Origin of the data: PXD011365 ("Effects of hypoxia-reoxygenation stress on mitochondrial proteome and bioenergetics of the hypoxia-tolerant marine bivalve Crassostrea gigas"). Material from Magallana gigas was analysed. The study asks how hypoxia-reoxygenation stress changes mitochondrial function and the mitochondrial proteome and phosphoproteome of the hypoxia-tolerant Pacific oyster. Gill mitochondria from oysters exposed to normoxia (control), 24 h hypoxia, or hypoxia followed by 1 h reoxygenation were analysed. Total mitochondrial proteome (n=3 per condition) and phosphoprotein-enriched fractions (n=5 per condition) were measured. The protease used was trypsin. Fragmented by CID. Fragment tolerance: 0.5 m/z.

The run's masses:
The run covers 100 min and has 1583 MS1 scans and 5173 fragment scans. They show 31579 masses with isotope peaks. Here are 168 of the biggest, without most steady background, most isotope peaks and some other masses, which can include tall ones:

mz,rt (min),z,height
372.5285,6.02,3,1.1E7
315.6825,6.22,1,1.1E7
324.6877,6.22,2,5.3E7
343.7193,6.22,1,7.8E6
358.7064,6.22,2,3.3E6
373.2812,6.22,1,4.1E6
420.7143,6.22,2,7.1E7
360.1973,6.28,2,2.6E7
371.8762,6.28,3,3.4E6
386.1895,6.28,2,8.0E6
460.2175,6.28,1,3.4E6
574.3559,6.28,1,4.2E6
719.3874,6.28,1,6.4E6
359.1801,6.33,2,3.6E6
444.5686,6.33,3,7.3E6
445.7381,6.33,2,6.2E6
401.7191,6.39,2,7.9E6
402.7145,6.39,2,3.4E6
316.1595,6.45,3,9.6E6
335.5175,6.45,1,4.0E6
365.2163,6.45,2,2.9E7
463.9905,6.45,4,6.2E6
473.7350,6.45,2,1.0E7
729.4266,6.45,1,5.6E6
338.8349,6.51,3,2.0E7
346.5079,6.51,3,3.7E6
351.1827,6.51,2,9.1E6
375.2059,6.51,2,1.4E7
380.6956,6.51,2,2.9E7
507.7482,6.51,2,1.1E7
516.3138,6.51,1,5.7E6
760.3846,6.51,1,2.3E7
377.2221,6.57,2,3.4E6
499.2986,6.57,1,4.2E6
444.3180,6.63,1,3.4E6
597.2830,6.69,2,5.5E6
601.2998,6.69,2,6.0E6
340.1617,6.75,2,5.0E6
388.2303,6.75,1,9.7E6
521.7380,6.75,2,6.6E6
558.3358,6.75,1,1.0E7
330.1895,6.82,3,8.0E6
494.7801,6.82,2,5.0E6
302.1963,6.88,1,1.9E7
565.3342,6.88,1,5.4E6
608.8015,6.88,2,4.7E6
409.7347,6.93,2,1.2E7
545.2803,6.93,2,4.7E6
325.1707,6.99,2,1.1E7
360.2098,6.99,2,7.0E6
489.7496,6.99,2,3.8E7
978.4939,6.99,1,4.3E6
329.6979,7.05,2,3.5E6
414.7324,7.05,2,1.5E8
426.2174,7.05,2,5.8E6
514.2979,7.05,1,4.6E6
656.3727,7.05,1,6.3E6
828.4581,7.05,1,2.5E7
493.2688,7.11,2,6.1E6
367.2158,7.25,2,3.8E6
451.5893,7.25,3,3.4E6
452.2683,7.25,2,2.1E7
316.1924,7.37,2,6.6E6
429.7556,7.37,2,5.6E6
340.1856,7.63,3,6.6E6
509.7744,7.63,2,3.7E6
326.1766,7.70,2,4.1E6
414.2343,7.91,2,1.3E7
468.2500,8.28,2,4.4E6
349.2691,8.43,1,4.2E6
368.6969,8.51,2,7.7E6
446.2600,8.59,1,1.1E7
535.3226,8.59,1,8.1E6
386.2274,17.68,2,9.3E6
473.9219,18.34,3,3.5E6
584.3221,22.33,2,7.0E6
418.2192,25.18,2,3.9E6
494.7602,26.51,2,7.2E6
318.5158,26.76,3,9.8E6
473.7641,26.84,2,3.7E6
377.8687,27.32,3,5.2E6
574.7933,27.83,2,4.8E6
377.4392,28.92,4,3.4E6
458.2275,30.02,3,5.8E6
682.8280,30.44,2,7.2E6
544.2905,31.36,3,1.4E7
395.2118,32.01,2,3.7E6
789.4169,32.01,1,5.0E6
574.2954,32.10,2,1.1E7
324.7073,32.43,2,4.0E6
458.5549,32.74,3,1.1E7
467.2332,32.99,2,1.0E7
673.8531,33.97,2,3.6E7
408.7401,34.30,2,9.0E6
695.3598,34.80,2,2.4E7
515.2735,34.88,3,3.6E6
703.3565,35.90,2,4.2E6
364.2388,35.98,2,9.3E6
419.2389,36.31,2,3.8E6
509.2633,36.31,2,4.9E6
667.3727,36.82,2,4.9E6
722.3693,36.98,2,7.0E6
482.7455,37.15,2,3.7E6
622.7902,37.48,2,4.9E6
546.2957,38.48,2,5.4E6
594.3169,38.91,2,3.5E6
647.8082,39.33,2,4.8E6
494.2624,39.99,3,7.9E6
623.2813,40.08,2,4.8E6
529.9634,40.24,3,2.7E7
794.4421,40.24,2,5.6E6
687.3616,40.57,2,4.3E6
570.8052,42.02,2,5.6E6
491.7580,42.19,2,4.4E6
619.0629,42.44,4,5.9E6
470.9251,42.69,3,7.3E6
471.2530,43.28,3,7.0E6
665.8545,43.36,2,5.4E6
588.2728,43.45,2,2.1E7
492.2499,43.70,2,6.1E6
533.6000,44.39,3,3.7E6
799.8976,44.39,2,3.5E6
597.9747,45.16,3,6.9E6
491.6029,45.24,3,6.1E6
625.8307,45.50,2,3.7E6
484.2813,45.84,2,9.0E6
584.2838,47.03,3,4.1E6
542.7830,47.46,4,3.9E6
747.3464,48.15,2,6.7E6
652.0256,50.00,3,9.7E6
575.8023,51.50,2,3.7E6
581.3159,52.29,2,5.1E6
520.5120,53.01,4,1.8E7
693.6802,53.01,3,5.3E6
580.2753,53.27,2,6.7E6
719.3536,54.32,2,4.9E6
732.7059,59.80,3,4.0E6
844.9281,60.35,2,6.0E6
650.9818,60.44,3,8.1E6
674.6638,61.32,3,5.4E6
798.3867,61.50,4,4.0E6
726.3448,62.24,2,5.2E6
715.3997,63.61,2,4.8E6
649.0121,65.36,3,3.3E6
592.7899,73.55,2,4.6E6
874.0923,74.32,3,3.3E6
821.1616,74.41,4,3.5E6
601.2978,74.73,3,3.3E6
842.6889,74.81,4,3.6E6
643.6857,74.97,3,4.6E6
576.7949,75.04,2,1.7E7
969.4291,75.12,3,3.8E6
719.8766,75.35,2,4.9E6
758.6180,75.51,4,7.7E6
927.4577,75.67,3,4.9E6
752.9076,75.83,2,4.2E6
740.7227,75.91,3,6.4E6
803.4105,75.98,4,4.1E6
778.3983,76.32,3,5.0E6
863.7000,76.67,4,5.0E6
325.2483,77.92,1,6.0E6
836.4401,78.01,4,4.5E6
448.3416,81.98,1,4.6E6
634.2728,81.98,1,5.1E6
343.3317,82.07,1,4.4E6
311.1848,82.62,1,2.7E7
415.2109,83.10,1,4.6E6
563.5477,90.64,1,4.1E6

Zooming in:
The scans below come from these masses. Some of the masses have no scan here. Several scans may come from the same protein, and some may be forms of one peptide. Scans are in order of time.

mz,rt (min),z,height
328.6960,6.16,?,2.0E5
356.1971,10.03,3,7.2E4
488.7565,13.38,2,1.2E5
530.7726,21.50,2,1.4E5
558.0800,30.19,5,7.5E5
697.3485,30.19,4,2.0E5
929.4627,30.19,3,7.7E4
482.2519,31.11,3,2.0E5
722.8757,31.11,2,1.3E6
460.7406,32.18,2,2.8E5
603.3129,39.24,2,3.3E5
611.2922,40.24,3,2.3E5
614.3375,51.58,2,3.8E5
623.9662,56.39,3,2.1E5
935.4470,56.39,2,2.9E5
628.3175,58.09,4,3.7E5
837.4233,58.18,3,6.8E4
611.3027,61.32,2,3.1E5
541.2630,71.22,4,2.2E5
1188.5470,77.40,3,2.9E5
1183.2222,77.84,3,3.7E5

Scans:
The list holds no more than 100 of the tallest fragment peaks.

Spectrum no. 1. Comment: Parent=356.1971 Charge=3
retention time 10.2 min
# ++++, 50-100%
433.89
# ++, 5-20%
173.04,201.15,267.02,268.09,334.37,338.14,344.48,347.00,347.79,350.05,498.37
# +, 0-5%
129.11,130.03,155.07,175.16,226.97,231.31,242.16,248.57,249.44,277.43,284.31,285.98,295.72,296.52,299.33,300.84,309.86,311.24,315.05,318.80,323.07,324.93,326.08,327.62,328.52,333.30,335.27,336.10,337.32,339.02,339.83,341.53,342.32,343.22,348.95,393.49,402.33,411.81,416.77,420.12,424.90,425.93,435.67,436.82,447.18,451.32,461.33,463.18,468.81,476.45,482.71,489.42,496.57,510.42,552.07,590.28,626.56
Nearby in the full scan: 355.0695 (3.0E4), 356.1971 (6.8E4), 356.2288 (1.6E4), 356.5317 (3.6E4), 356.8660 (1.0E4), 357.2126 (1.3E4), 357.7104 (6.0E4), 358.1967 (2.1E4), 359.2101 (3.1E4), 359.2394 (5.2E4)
Likeliest peptide: AEYIESVKK
Chance of being right: 45%
Could also be: anything else (prob. 55%)
Protein: Wolframin (A0A8W8M9R2, Magallana gigas), if the peptide is right
Ions assigned: {"y4++": 231.31, "y5+": 590.28, "y5++": 295.72, "y7++": 433.89, "y8++": 498.37, "b2+": 201.15, "b6-H2O++": 338.14, "a2+": 173.04}

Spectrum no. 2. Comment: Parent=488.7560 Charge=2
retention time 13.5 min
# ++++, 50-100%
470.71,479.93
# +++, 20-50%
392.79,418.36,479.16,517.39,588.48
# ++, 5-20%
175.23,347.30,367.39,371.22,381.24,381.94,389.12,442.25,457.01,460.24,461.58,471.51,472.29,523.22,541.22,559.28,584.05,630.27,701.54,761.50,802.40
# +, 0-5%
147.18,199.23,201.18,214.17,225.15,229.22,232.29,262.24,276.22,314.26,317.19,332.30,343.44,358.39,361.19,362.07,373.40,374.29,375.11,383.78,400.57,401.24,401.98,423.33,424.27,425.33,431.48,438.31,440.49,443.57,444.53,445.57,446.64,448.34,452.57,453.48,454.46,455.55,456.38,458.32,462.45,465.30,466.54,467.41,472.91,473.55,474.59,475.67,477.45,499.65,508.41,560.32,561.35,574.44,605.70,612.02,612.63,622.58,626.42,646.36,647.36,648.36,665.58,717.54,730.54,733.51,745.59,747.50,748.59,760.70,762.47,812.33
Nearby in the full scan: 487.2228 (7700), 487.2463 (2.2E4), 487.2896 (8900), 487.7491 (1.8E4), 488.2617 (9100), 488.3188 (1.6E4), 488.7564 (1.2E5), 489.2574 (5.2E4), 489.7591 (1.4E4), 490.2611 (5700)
Likeliest peptide: SSTIAVADGR
Chance of being right: 99%
Protein: Basement membrane-specific heparan sulfate proteoglycan core protein (CGI_10025660, K1R6E6, Magallana gigas)
Ions assigned: {"y2+": 232.29, "y3+": 347.30, "y4+": 418.36, "y5+": 517.39, "y6+": 588.48, "y7+": 701.54, "b5+": 460.24, "b6+": 559.28, "b7+": 630.27, "b8+": 745.59, "y8-H2O++": 392.79, "b4-H2O+": 371.22, "b5-H2O+": 442.25, "precursor-H2O++": 479.93, "b6+ isotope": 560.32}

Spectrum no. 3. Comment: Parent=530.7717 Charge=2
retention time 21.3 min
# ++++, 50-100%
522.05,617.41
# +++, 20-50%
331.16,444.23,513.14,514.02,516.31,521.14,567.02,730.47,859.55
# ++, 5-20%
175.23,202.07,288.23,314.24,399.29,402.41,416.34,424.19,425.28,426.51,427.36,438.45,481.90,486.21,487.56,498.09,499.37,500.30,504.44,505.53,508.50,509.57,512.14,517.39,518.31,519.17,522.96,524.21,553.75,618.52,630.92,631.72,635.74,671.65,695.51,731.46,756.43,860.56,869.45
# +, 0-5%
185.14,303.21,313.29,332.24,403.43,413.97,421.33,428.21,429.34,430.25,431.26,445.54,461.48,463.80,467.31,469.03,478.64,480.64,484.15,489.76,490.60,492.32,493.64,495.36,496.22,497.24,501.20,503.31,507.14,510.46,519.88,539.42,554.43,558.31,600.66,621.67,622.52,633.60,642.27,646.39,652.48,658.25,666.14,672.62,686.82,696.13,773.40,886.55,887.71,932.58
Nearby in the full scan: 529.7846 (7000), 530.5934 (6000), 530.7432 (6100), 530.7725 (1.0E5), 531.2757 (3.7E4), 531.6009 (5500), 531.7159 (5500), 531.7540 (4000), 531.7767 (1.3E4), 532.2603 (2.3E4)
Likeliest peptide: SNEITNNIR
Chance of being right: 99%
Protein: Laminin subunit gamma-1 (A0A8W8L3F9, Magallana gigas)
Ions assigned: {"y1+": 175.23, "y2+": 288.23, "y3+": 402.41, "y4+": 516.31, "y5+": 617.41, "y6+": 730.47, "y7+": 859.55, "b2+": 202.07, "b3+": 331.16, "b4+": 444.23, "b7+": 773.40, "b8+": 886.55, "b2-NH3+": 185.14, "b3-NH3+": 314.24, "b6-NH3+": 642.27, "b7-NH3+": 756.43, "b8-NH3+": 869.45, "a3+": 303.21, "precursor-H2O++": 522.05, "y4+ isotope": 517.39, "y5+ isotope": 618.52, "y6+ isotope": 731.46, "y7+ isotope": 860.56}

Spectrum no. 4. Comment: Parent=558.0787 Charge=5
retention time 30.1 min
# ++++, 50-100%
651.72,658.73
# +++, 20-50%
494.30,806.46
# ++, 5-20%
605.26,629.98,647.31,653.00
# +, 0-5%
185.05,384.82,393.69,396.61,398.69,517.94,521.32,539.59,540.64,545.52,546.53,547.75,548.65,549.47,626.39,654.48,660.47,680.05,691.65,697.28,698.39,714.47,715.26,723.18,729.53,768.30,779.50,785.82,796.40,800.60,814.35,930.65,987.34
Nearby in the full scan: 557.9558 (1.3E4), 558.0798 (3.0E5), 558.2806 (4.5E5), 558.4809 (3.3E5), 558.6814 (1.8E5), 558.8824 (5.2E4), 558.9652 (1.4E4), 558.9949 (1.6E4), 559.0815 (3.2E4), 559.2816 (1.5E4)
Likeliest peptide: AISVDDNVPETESKDQKPVADDSKAK
Chance of being right: 90%
Protein: XK-related protein (CGI_10026220, K1QE53, Magallana gigas)
Ions assigned: {"y12++": 651.72, "y18+++": 658.73, "y19+++": 691.65, "y20+++": 729.53, "y22+++": 806.46, "b2+": 185.05, "b7+": 715.26, "b7-H2O+": 697.28}

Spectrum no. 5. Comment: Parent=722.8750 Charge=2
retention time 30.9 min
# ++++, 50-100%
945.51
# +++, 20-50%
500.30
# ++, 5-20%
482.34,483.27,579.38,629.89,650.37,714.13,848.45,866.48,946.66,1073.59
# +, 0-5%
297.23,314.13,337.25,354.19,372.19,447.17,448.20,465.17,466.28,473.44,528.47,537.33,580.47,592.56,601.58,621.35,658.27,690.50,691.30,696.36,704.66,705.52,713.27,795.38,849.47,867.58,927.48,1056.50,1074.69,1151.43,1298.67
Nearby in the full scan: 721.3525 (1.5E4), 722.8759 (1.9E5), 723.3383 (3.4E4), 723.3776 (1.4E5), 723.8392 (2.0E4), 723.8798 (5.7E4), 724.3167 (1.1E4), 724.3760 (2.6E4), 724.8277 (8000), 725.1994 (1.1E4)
Likeliest peptide: SVGQQPPTAPSTFK
Chance of being right: 99%
Protein: Transglutaminase-like domain-containing protein (A0A8W8ILL9, Magallana gigas)
Ions assigned: {"y5+": 579.38, "y6+": 650.37, "y9+": 945.51, "y10+": 1073.59, "y12++": 629.89, "b4+": 372.19, "b5+": 500.30, "b8+": 795.38, "b9+": 866.48, "b13+": 1298.67, "y4-NH3+": 465.17, "y10-NH3+": 1056.50, "b4-H2O+": 354.19, "precursor-H2O++": 714.13, "y4-NH3+ isotope": 466.28, "y5+ isotope": 580.47, "b9+ isotope": 867.58, "y9+ isotope": 946.66, "y10+ isotope": 1074.69}

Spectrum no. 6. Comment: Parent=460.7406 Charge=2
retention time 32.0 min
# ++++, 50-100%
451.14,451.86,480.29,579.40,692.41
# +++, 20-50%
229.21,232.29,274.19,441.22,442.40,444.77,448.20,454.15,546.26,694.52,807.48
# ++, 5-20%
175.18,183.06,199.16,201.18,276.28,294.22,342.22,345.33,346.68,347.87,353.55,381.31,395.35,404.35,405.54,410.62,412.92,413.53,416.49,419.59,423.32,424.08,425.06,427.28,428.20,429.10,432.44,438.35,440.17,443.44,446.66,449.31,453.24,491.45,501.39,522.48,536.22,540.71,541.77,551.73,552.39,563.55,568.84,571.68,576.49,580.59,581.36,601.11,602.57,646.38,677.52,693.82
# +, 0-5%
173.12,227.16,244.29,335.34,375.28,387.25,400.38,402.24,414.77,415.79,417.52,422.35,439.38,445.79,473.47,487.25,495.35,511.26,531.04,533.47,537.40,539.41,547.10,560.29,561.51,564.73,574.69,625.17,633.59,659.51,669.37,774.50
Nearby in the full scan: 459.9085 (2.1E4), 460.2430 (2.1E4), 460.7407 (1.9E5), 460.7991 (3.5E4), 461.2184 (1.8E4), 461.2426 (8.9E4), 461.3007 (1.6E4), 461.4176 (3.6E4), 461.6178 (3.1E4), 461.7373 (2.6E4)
Likeliest peptide: IDLVGEM[+15.9949]K
Chance of being right: 95%
Protein: Basement membrane-specific heparan sulfate proteoglycan core protein (CGI_10025660, K1R6E6, Magallana gigas)
Ions assigned: {"y2+": 294.22, "y4+": 480.29, "y5+": 579.40, "y6+": 692.41, "y6++": 346.68, "y7+": 807.48, "y7++": 404.35, "b2+": 229.21, "b3+": 342.22, "b4+": 441.22, "b7+": 774.50, "a2+": 201.18, "y3+ or b4-H2O+": 423.32, "precursor-H2O++": 451.86, "y5+ isotope": 580.59}

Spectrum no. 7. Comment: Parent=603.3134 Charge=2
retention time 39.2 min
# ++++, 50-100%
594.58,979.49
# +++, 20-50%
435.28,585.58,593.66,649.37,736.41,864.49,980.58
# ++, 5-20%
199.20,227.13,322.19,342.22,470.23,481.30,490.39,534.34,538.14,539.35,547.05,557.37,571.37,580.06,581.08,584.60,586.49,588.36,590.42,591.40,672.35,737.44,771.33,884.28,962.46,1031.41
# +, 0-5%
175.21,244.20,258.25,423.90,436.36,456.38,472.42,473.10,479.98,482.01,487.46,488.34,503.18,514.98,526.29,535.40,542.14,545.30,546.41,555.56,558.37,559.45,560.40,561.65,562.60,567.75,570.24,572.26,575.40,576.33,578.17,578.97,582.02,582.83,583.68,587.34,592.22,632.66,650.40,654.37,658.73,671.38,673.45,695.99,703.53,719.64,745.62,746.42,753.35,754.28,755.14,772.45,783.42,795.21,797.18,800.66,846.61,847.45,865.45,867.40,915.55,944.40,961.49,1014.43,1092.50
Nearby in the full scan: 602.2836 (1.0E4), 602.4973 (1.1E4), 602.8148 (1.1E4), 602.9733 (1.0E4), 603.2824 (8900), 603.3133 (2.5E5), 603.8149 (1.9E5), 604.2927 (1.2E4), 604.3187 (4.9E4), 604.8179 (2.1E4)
Likeliest peptide: ILDQSDVIM[+15.9949]R
Chance of being right: 99%
Protein: Basement membrane-specific heparan sulfate proteoglycan core protein (CGI_10025660, K1R6E6, Magallana gigas)
Ions assigned: {"y1+": 175.21, "y2+": 322.19, "y3+": 435.28, "y4+": 534.34, "y5+": 649.37, "y6+": 736.41, "y7+": 864.49, "y8+": 979.49, "y8++": 490.39, "y9+": 1092.50, "y9++": 547.05, "b2+": 227.13, "b3+": 342.22, "b4+": 470.23, "b5+": 557.37, "b6+": 672.35, "b7+": 771.33, "y7-NH3+": 847.45, "y8-H2O+": 961.49, "y8-NH3+": 962.46, "y8-H2O++": 481.30, "b6-H2O+": 654.37, "b7-H2O+": 753.35, "a2+": 199.20, "precursor-H2O++": 594.58, "y3+ isotope": 436.36, "y4+ isotope": 535.40, "b5+ isotope": 558.37, "y5+ isotope": 650.40, "b6+ isotope": 673.45, "y6+ isotope": 737.44, "b7-H2O+ isotope": 754.28, "b7+ isotope": 772.45, "y7+ isotope": 865.45, "y8+ isotope": 980.58}

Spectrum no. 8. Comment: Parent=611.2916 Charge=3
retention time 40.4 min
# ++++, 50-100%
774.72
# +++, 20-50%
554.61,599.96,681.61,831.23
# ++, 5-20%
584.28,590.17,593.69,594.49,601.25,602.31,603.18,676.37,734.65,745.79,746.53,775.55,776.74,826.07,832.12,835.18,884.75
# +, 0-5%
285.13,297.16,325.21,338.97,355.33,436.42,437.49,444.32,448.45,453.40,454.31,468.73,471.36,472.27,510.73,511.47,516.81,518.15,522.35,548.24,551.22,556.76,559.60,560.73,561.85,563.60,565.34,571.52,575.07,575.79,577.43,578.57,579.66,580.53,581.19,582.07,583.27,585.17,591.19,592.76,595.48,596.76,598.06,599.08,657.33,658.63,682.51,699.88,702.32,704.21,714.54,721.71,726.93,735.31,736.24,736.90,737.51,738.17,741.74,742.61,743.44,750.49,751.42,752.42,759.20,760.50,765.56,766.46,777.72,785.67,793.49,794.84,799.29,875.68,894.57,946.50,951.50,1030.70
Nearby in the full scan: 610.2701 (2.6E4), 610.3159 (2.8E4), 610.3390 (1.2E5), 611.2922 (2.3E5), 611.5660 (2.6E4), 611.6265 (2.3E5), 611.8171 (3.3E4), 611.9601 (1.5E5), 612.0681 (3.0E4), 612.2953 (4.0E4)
Likeliest peptide: GNLGEM[+15.9949]PSSGGDVFIHAK
Chance of being right: 98%
Protein: Uncharacterized protein yfeX (CGI_10018053, K1RBF6, Magallana gigas)
Ions assigned: {"y6+": 714.54, "y13++": 681.61, "y14++": 745.79, "y15++": 774.72, "y16++": 831.23, "y16+++": 554.61, "b3+": 285.13, "b17-NH3++": 835.18}

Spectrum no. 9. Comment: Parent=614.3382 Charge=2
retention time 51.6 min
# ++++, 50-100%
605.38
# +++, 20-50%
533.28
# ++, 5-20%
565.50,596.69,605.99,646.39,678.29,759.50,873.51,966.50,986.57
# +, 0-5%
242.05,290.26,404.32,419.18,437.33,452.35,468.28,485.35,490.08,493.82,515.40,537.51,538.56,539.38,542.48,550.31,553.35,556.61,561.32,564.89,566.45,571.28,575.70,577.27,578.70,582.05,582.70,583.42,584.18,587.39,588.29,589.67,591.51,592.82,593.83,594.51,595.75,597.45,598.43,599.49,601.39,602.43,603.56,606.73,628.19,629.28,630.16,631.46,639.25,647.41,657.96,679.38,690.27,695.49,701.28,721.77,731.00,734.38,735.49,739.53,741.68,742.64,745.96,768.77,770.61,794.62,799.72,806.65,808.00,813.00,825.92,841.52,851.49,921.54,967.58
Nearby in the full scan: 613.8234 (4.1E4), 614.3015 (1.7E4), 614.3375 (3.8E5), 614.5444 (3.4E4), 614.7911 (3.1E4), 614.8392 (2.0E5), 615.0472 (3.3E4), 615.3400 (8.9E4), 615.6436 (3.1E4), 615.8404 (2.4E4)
Likeliest peptide: QIINLINEDR
Chance of being right: 99%
Protein: Adenylate cyclase type 9 (A0A8W8LAS6, Magallana gigas)
Ions assigned: {"y2+": 290.26, "y3+": 419.18, "y4+": 533.28, "y5+": 646.39, "y6+": 759.50, "y7+": 873.51, "y8+": 986.57, "y8++": 493.82, "b6+": 695.49, "b5-NH3+": 565.50, "precursor-H2O++": 605.38, "b5-NH3+ isotope": 566.45, "y5+ isotope": 647.41}

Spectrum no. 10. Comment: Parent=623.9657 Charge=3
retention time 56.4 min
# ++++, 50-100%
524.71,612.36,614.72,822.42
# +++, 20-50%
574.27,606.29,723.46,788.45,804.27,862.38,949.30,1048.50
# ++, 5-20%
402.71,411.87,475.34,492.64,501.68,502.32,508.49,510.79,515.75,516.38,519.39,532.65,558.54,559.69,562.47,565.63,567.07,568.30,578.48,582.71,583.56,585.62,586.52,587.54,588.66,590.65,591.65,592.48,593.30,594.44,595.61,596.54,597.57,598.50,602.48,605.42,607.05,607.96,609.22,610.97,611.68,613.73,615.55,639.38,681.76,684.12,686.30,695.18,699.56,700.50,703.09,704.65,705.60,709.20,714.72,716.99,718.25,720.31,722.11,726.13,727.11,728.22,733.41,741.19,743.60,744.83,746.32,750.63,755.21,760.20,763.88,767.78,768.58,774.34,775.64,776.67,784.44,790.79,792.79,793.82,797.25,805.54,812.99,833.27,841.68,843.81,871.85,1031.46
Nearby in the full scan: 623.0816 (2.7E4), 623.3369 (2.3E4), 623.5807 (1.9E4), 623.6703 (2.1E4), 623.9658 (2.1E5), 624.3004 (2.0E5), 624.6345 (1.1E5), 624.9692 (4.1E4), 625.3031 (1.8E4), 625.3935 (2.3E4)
Likeliest peptide: YLEDEQNGVVNTFDVK
Chance of being right: 90%
Protein: Amino acid transporter (A0A8W8MCM7, Magallana gigas)
Ions assigned: {"y5+": 609.22, "y6+": 723.46, "y7+": 822.42, "y7++": 411.87, "y11++": 610.97, "b8+": 949.30, "b8++": 475.34, "b9+": 1048.50, "b9++": 524.71, "b10++": 574.27, "b12++": 681.76, "b14++": 812.99, "b15++": 862.38}

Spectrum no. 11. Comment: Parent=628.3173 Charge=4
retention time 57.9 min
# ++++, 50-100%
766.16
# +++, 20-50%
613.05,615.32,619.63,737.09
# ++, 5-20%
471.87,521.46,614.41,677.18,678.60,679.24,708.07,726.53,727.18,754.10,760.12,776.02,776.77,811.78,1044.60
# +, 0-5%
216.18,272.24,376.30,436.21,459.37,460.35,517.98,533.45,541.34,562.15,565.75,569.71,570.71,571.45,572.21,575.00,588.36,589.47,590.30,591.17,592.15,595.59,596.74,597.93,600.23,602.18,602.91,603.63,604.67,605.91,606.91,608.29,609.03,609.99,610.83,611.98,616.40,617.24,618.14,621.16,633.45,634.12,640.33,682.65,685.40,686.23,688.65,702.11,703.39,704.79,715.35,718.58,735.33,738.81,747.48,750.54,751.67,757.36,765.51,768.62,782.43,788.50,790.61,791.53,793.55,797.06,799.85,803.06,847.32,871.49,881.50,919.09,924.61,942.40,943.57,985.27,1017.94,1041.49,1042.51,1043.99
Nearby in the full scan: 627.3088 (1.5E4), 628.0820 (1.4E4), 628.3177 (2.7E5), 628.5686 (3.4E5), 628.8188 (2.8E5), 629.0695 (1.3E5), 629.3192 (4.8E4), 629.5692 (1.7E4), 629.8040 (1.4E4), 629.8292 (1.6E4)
Likeliest peptide: NTSSSPEWAVVSSLPKHAGDELAK
Chance of being right: 99%
Protein: Cytochrome c oxidase subunit 1 (COX1, A0A0G2R554, Magallana gigas)
Ions assigned: {"y13++": 677.18, "y14++": 726.53, "y15++": 776.02, "y20+++": 708.07, "y21+++": 737.09, "y22+++": 766.16, "b2+": 216.18, "y6-NH3+": 615.32, "b9-H2O+": 942.40, "y22-H2O+++ or y22-NH3+++": 760.12, "y6-NH3+ isotope": 616.40, "b9-H2O+ isotope": 943.57}

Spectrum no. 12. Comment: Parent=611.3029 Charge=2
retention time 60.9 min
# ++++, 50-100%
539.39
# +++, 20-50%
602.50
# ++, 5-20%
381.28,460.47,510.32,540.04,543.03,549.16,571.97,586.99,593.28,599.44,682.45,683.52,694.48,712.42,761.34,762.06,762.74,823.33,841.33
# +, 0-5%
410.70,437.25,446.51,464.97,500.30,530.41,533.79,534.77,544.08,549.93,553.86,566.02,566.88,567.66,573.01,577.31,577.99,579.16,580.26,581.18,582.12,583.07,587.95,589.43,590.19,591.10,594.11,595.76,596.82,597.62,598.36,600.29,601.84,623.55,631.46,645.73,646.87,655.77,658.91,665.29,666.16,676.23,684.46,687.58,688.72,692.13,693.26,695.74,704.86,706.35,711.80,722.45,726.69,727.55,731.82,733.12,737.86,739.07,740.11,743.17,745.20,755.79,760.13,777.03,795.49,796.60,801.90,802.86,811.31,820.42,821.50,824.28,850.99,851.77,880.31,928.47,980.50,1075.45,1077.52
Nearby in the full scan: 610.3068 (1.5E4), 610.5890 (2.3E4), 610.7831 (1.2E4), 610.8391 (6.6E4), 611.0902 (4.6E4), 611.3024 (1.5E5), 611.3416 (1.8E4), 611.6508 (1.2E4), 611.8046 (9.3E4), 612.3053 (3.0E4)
Likeliest peptide: GSPEEVLESFK
Chance of being right: 99%
Protein: Transglutaminase-like domain-containing protein (A0A8W8ILL9, Magallana gigas)
Ions assigned: {"y3+": 381.28, "y4+": 510.32, "y6+": 722.45, "y9+": 1077.52, "y9++": 539.39, "b6+": 599.44, "b7+": 712.42, "b7-H2O+": 694.48, "precursor-H2O++": 602.50, "b6+ isotope": 600.29}

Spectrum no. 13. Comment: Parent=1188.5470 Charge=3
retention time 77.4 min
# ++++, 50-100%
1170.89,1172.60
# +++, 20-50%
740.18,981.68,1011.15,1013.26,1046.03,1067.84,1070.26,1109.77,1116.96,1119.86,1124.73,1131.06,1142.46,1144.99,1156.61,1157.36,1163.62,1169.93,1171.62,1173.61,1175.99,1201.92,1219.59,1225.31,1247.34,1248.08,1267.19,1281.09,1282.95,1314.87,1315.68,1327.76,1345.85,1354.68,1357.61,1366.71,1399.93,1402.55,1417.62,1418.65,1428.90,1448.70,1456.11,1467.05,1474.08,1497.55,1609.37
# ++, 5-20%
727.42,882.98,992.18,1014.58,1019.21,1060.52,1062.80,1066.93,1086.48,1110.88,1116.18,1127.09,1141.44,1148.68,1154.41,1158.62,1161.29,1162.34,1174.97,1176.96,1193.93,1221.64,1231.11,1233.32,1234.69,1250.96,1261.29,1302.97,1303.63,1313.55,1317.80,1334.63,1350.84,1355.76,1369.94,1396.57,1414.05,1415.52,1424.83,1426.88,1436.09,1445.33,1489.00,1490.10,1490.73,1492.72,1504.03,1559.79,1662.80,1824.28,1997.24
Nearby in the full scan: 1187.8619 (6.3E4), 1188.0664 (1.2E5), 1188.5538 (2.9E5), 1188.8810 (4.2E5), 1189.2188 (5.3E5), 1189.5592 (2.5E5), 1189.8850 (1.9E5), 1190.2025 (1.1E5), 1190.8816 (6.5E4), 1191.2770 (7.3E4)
Likeliest peptide: QSMPFGSLSSEAGLFFIGYAASPMNFEFM[+15.9949]LDR
Chance of being right: 50%
Could also be: QSMPFGSLSSEAGLFFIGYAASPM[+15.9949]NFEFMLDR (prob. 40%)
Localization is not certain.
Protein: Uncharacterized protein yfeX (CGI_10018053, K1RBF6, Magallana gigas)
Ions assigned (first sequence): {"y10+": 1315.68, "y11+": 1402.55, "y17++": 1013.26, "y18++": 1086.48, "y20++": 1171.62, "y25++": 1415.52, "y29++": 1609.37, "b20++": 1046.03, "b26++": 1369.94}

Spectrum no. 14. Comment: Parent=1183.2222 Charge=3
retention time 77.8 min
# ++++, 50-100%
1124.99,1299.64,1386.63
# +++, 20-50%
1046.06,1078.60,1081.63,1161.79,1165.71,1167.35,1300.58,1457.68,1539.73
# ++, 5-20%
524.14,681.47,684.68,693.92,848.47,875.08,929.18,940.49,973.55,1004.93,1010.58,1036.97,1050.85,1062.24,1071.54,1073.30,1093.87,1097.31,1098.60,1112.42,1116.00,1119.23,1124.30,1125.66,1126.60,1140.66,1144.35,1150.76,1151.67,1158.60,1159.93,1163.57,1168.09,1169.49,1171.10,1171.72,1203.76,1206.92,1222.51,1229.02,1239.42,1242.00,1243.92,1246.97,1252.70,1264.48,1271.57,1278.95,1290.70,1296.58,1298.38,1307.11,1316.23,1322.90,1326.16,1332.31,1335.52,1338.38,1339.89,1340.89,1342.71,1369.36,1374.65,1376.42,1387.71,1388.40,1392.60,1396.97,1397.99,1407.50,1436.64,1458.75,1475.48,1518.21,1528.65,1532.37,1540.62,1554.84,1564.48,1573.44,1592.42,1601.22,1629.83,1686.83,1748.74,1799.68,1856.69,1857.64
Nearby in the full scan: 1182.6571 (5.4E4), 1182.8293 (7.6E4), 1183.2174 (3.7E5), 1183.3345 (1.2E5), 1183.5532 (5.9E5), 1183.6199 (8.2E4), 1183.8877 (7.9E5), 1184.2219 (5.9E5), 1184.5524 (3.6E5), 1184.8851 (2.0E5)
Likeliest peptide: QSMPFGSLSSEAGLFFIGYAASPMNFEFMLDR
Chance of being right: 90%
Protein: Uncharacterized protein yfeX (CGI_10018053, K1RBF6, Magallana gigas)
Ions assigned: {"y5+": 681.47, "y8+": 1071.54, "y10+": 1299.64, "y11+": 1386.63, "y11++": 693.92, "y12+": 1457.68, "y13+": 1528.65, "y15+": 1748.74, "y15++": 875.08, "y17++": 1004.93, "y18++": 1078.60, "y20++": 1163.57, "y23++": 1307.11, "y25++": 1407.50, "y29++": 1601.22, "b8+": 848.47, "b12+": 1222.51, "b14+": 1392.60, "b15+": 1539.73, "b16+": 1686.83, "b18++": 929.18, "b19++": 1010.58, "b20++": 1046.06, "b21++": 1081.63, "b22++": 1124.99, "b29++": 1573.44, "b30++": 1629.83, "y7-NH3+": 940.49, "b14-H2O+": 1374.65, "b20-H2O++": 1036.97, "b22-H2O++": 1116.00, "y10+ isotope": 1300.58, "y11+ isotope": 1387.71, "y12+ isotope": 1458.75, "b15+ isotope": 1540.62}

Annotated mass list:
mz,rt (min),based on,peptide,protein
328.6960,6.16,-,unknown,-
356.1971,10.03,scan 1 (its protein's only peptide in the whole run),AEYIESVKK (only a guess),"Wolframin (A0A8W8M9R2), if the peptide is right (rests on one peptide)"
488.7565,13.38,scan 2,SSTIAVADGR,Basement membrane-specific heparan sulfate proteoglycan core protein (K1R6E6)
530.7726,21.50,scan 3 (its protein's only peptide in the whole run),SNEITNNIR,Laminin subunit gamma-1 (A0A8W8L3F9) (rests on one peptide)
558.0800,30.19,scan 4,AISVDDNVPETESKDQKPVADDSKAK,XK-related protein (K1QE53)
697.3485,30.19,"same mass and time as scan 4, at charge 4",AISVDDNVPETESKDQKPVADDSKAK,XK-related protein (K1QE53)
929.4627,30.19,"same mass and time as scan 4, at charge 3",AISVDDNVPETESKDQKPVADDSKAK,XK-related protein (K1QE53)
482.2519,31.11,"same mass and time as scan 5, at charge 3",SVGQQPPTAPSTFK,Transglutaminase-like domain-containing protein (A0A8W8ILL9)
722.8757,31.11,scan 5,SVGQQPPTAPSTFK,Transglutaminase-like domain-containing protein (A0A8W8ILL9)
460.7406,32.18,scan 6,IDLVGEM[+15.9949]K,Basement membrane-specific heparan sulfate proteoglycan core protein (K1R6E6)
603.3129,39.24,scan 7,ILDQSDVIM[+15.9949]R,Basement membrane-specific heparan sulfate proteoglycan core protein (K1R6E6)
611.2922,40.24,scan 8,GNLGEM[+15.9949]PSSGGDVFIHAK,Uncharacterized protein yfeX (K1RBF6)
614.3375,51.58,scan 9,QIINLINEDR,Adenylate cyclase type 9 (A0A8W8LAS6)
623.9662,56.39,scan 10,YLEDEQNGVVNTFDVK,Amino acid transporter (A0A8W8MCM7)
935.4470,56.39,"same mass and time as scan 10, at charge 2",YLEDEQNGVVNTFDVK,Amino acid transporter (A0A8W8MCM7)
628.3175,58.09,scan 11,NTSSSPEWAVVSSLPKHAGDELAK,COX1
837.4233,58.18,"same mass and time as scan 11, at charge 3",NTSSSPEWAVVSSLPKHAGDELAK,COX1
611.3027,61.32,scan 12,GSPEEVLESFK,Transglutaminase-like domain-containing protein (A0A8W8ILL9)
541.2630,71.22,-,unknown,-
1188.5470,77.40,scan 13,QSMPFGSLSSEAGLFFIGYAASPMNFEFM[+15.9949]LDR (site uncertain),Uncharacterized protein yfeX (K1RBF6)
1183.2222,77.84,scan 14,QSMPFGSLSSEAGLFFIGYAASPMNFEFMLDR,Uncharacterized protein yfeX (K1RBF6)

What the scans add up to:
- Scans 2, 6 and 7: 3 peptides of Basement membrane-specific heparan sulfate proteoglycan core protein (CGI_10025660, K1R6E6, Magallana gigas). These scans cover residues 1455-1462, 1538-1547 and 1557-1566 of its 4465 residues.
- Scans 5 and 12: 2 peptides of Transglutaminase-like domain-containing protein (A0A8W8ILL9, Magallana gigas). These scans cover residues 100-110 and 608-621 of its 1313 residues.
- Scans 8, 13 and 14: 2 peptides of Uncharacterized protein yfeX (CGI_10018053, K1RBF6, Magallana gigas). These scans cover residues 104-121 and 286-317 of its 354 residues.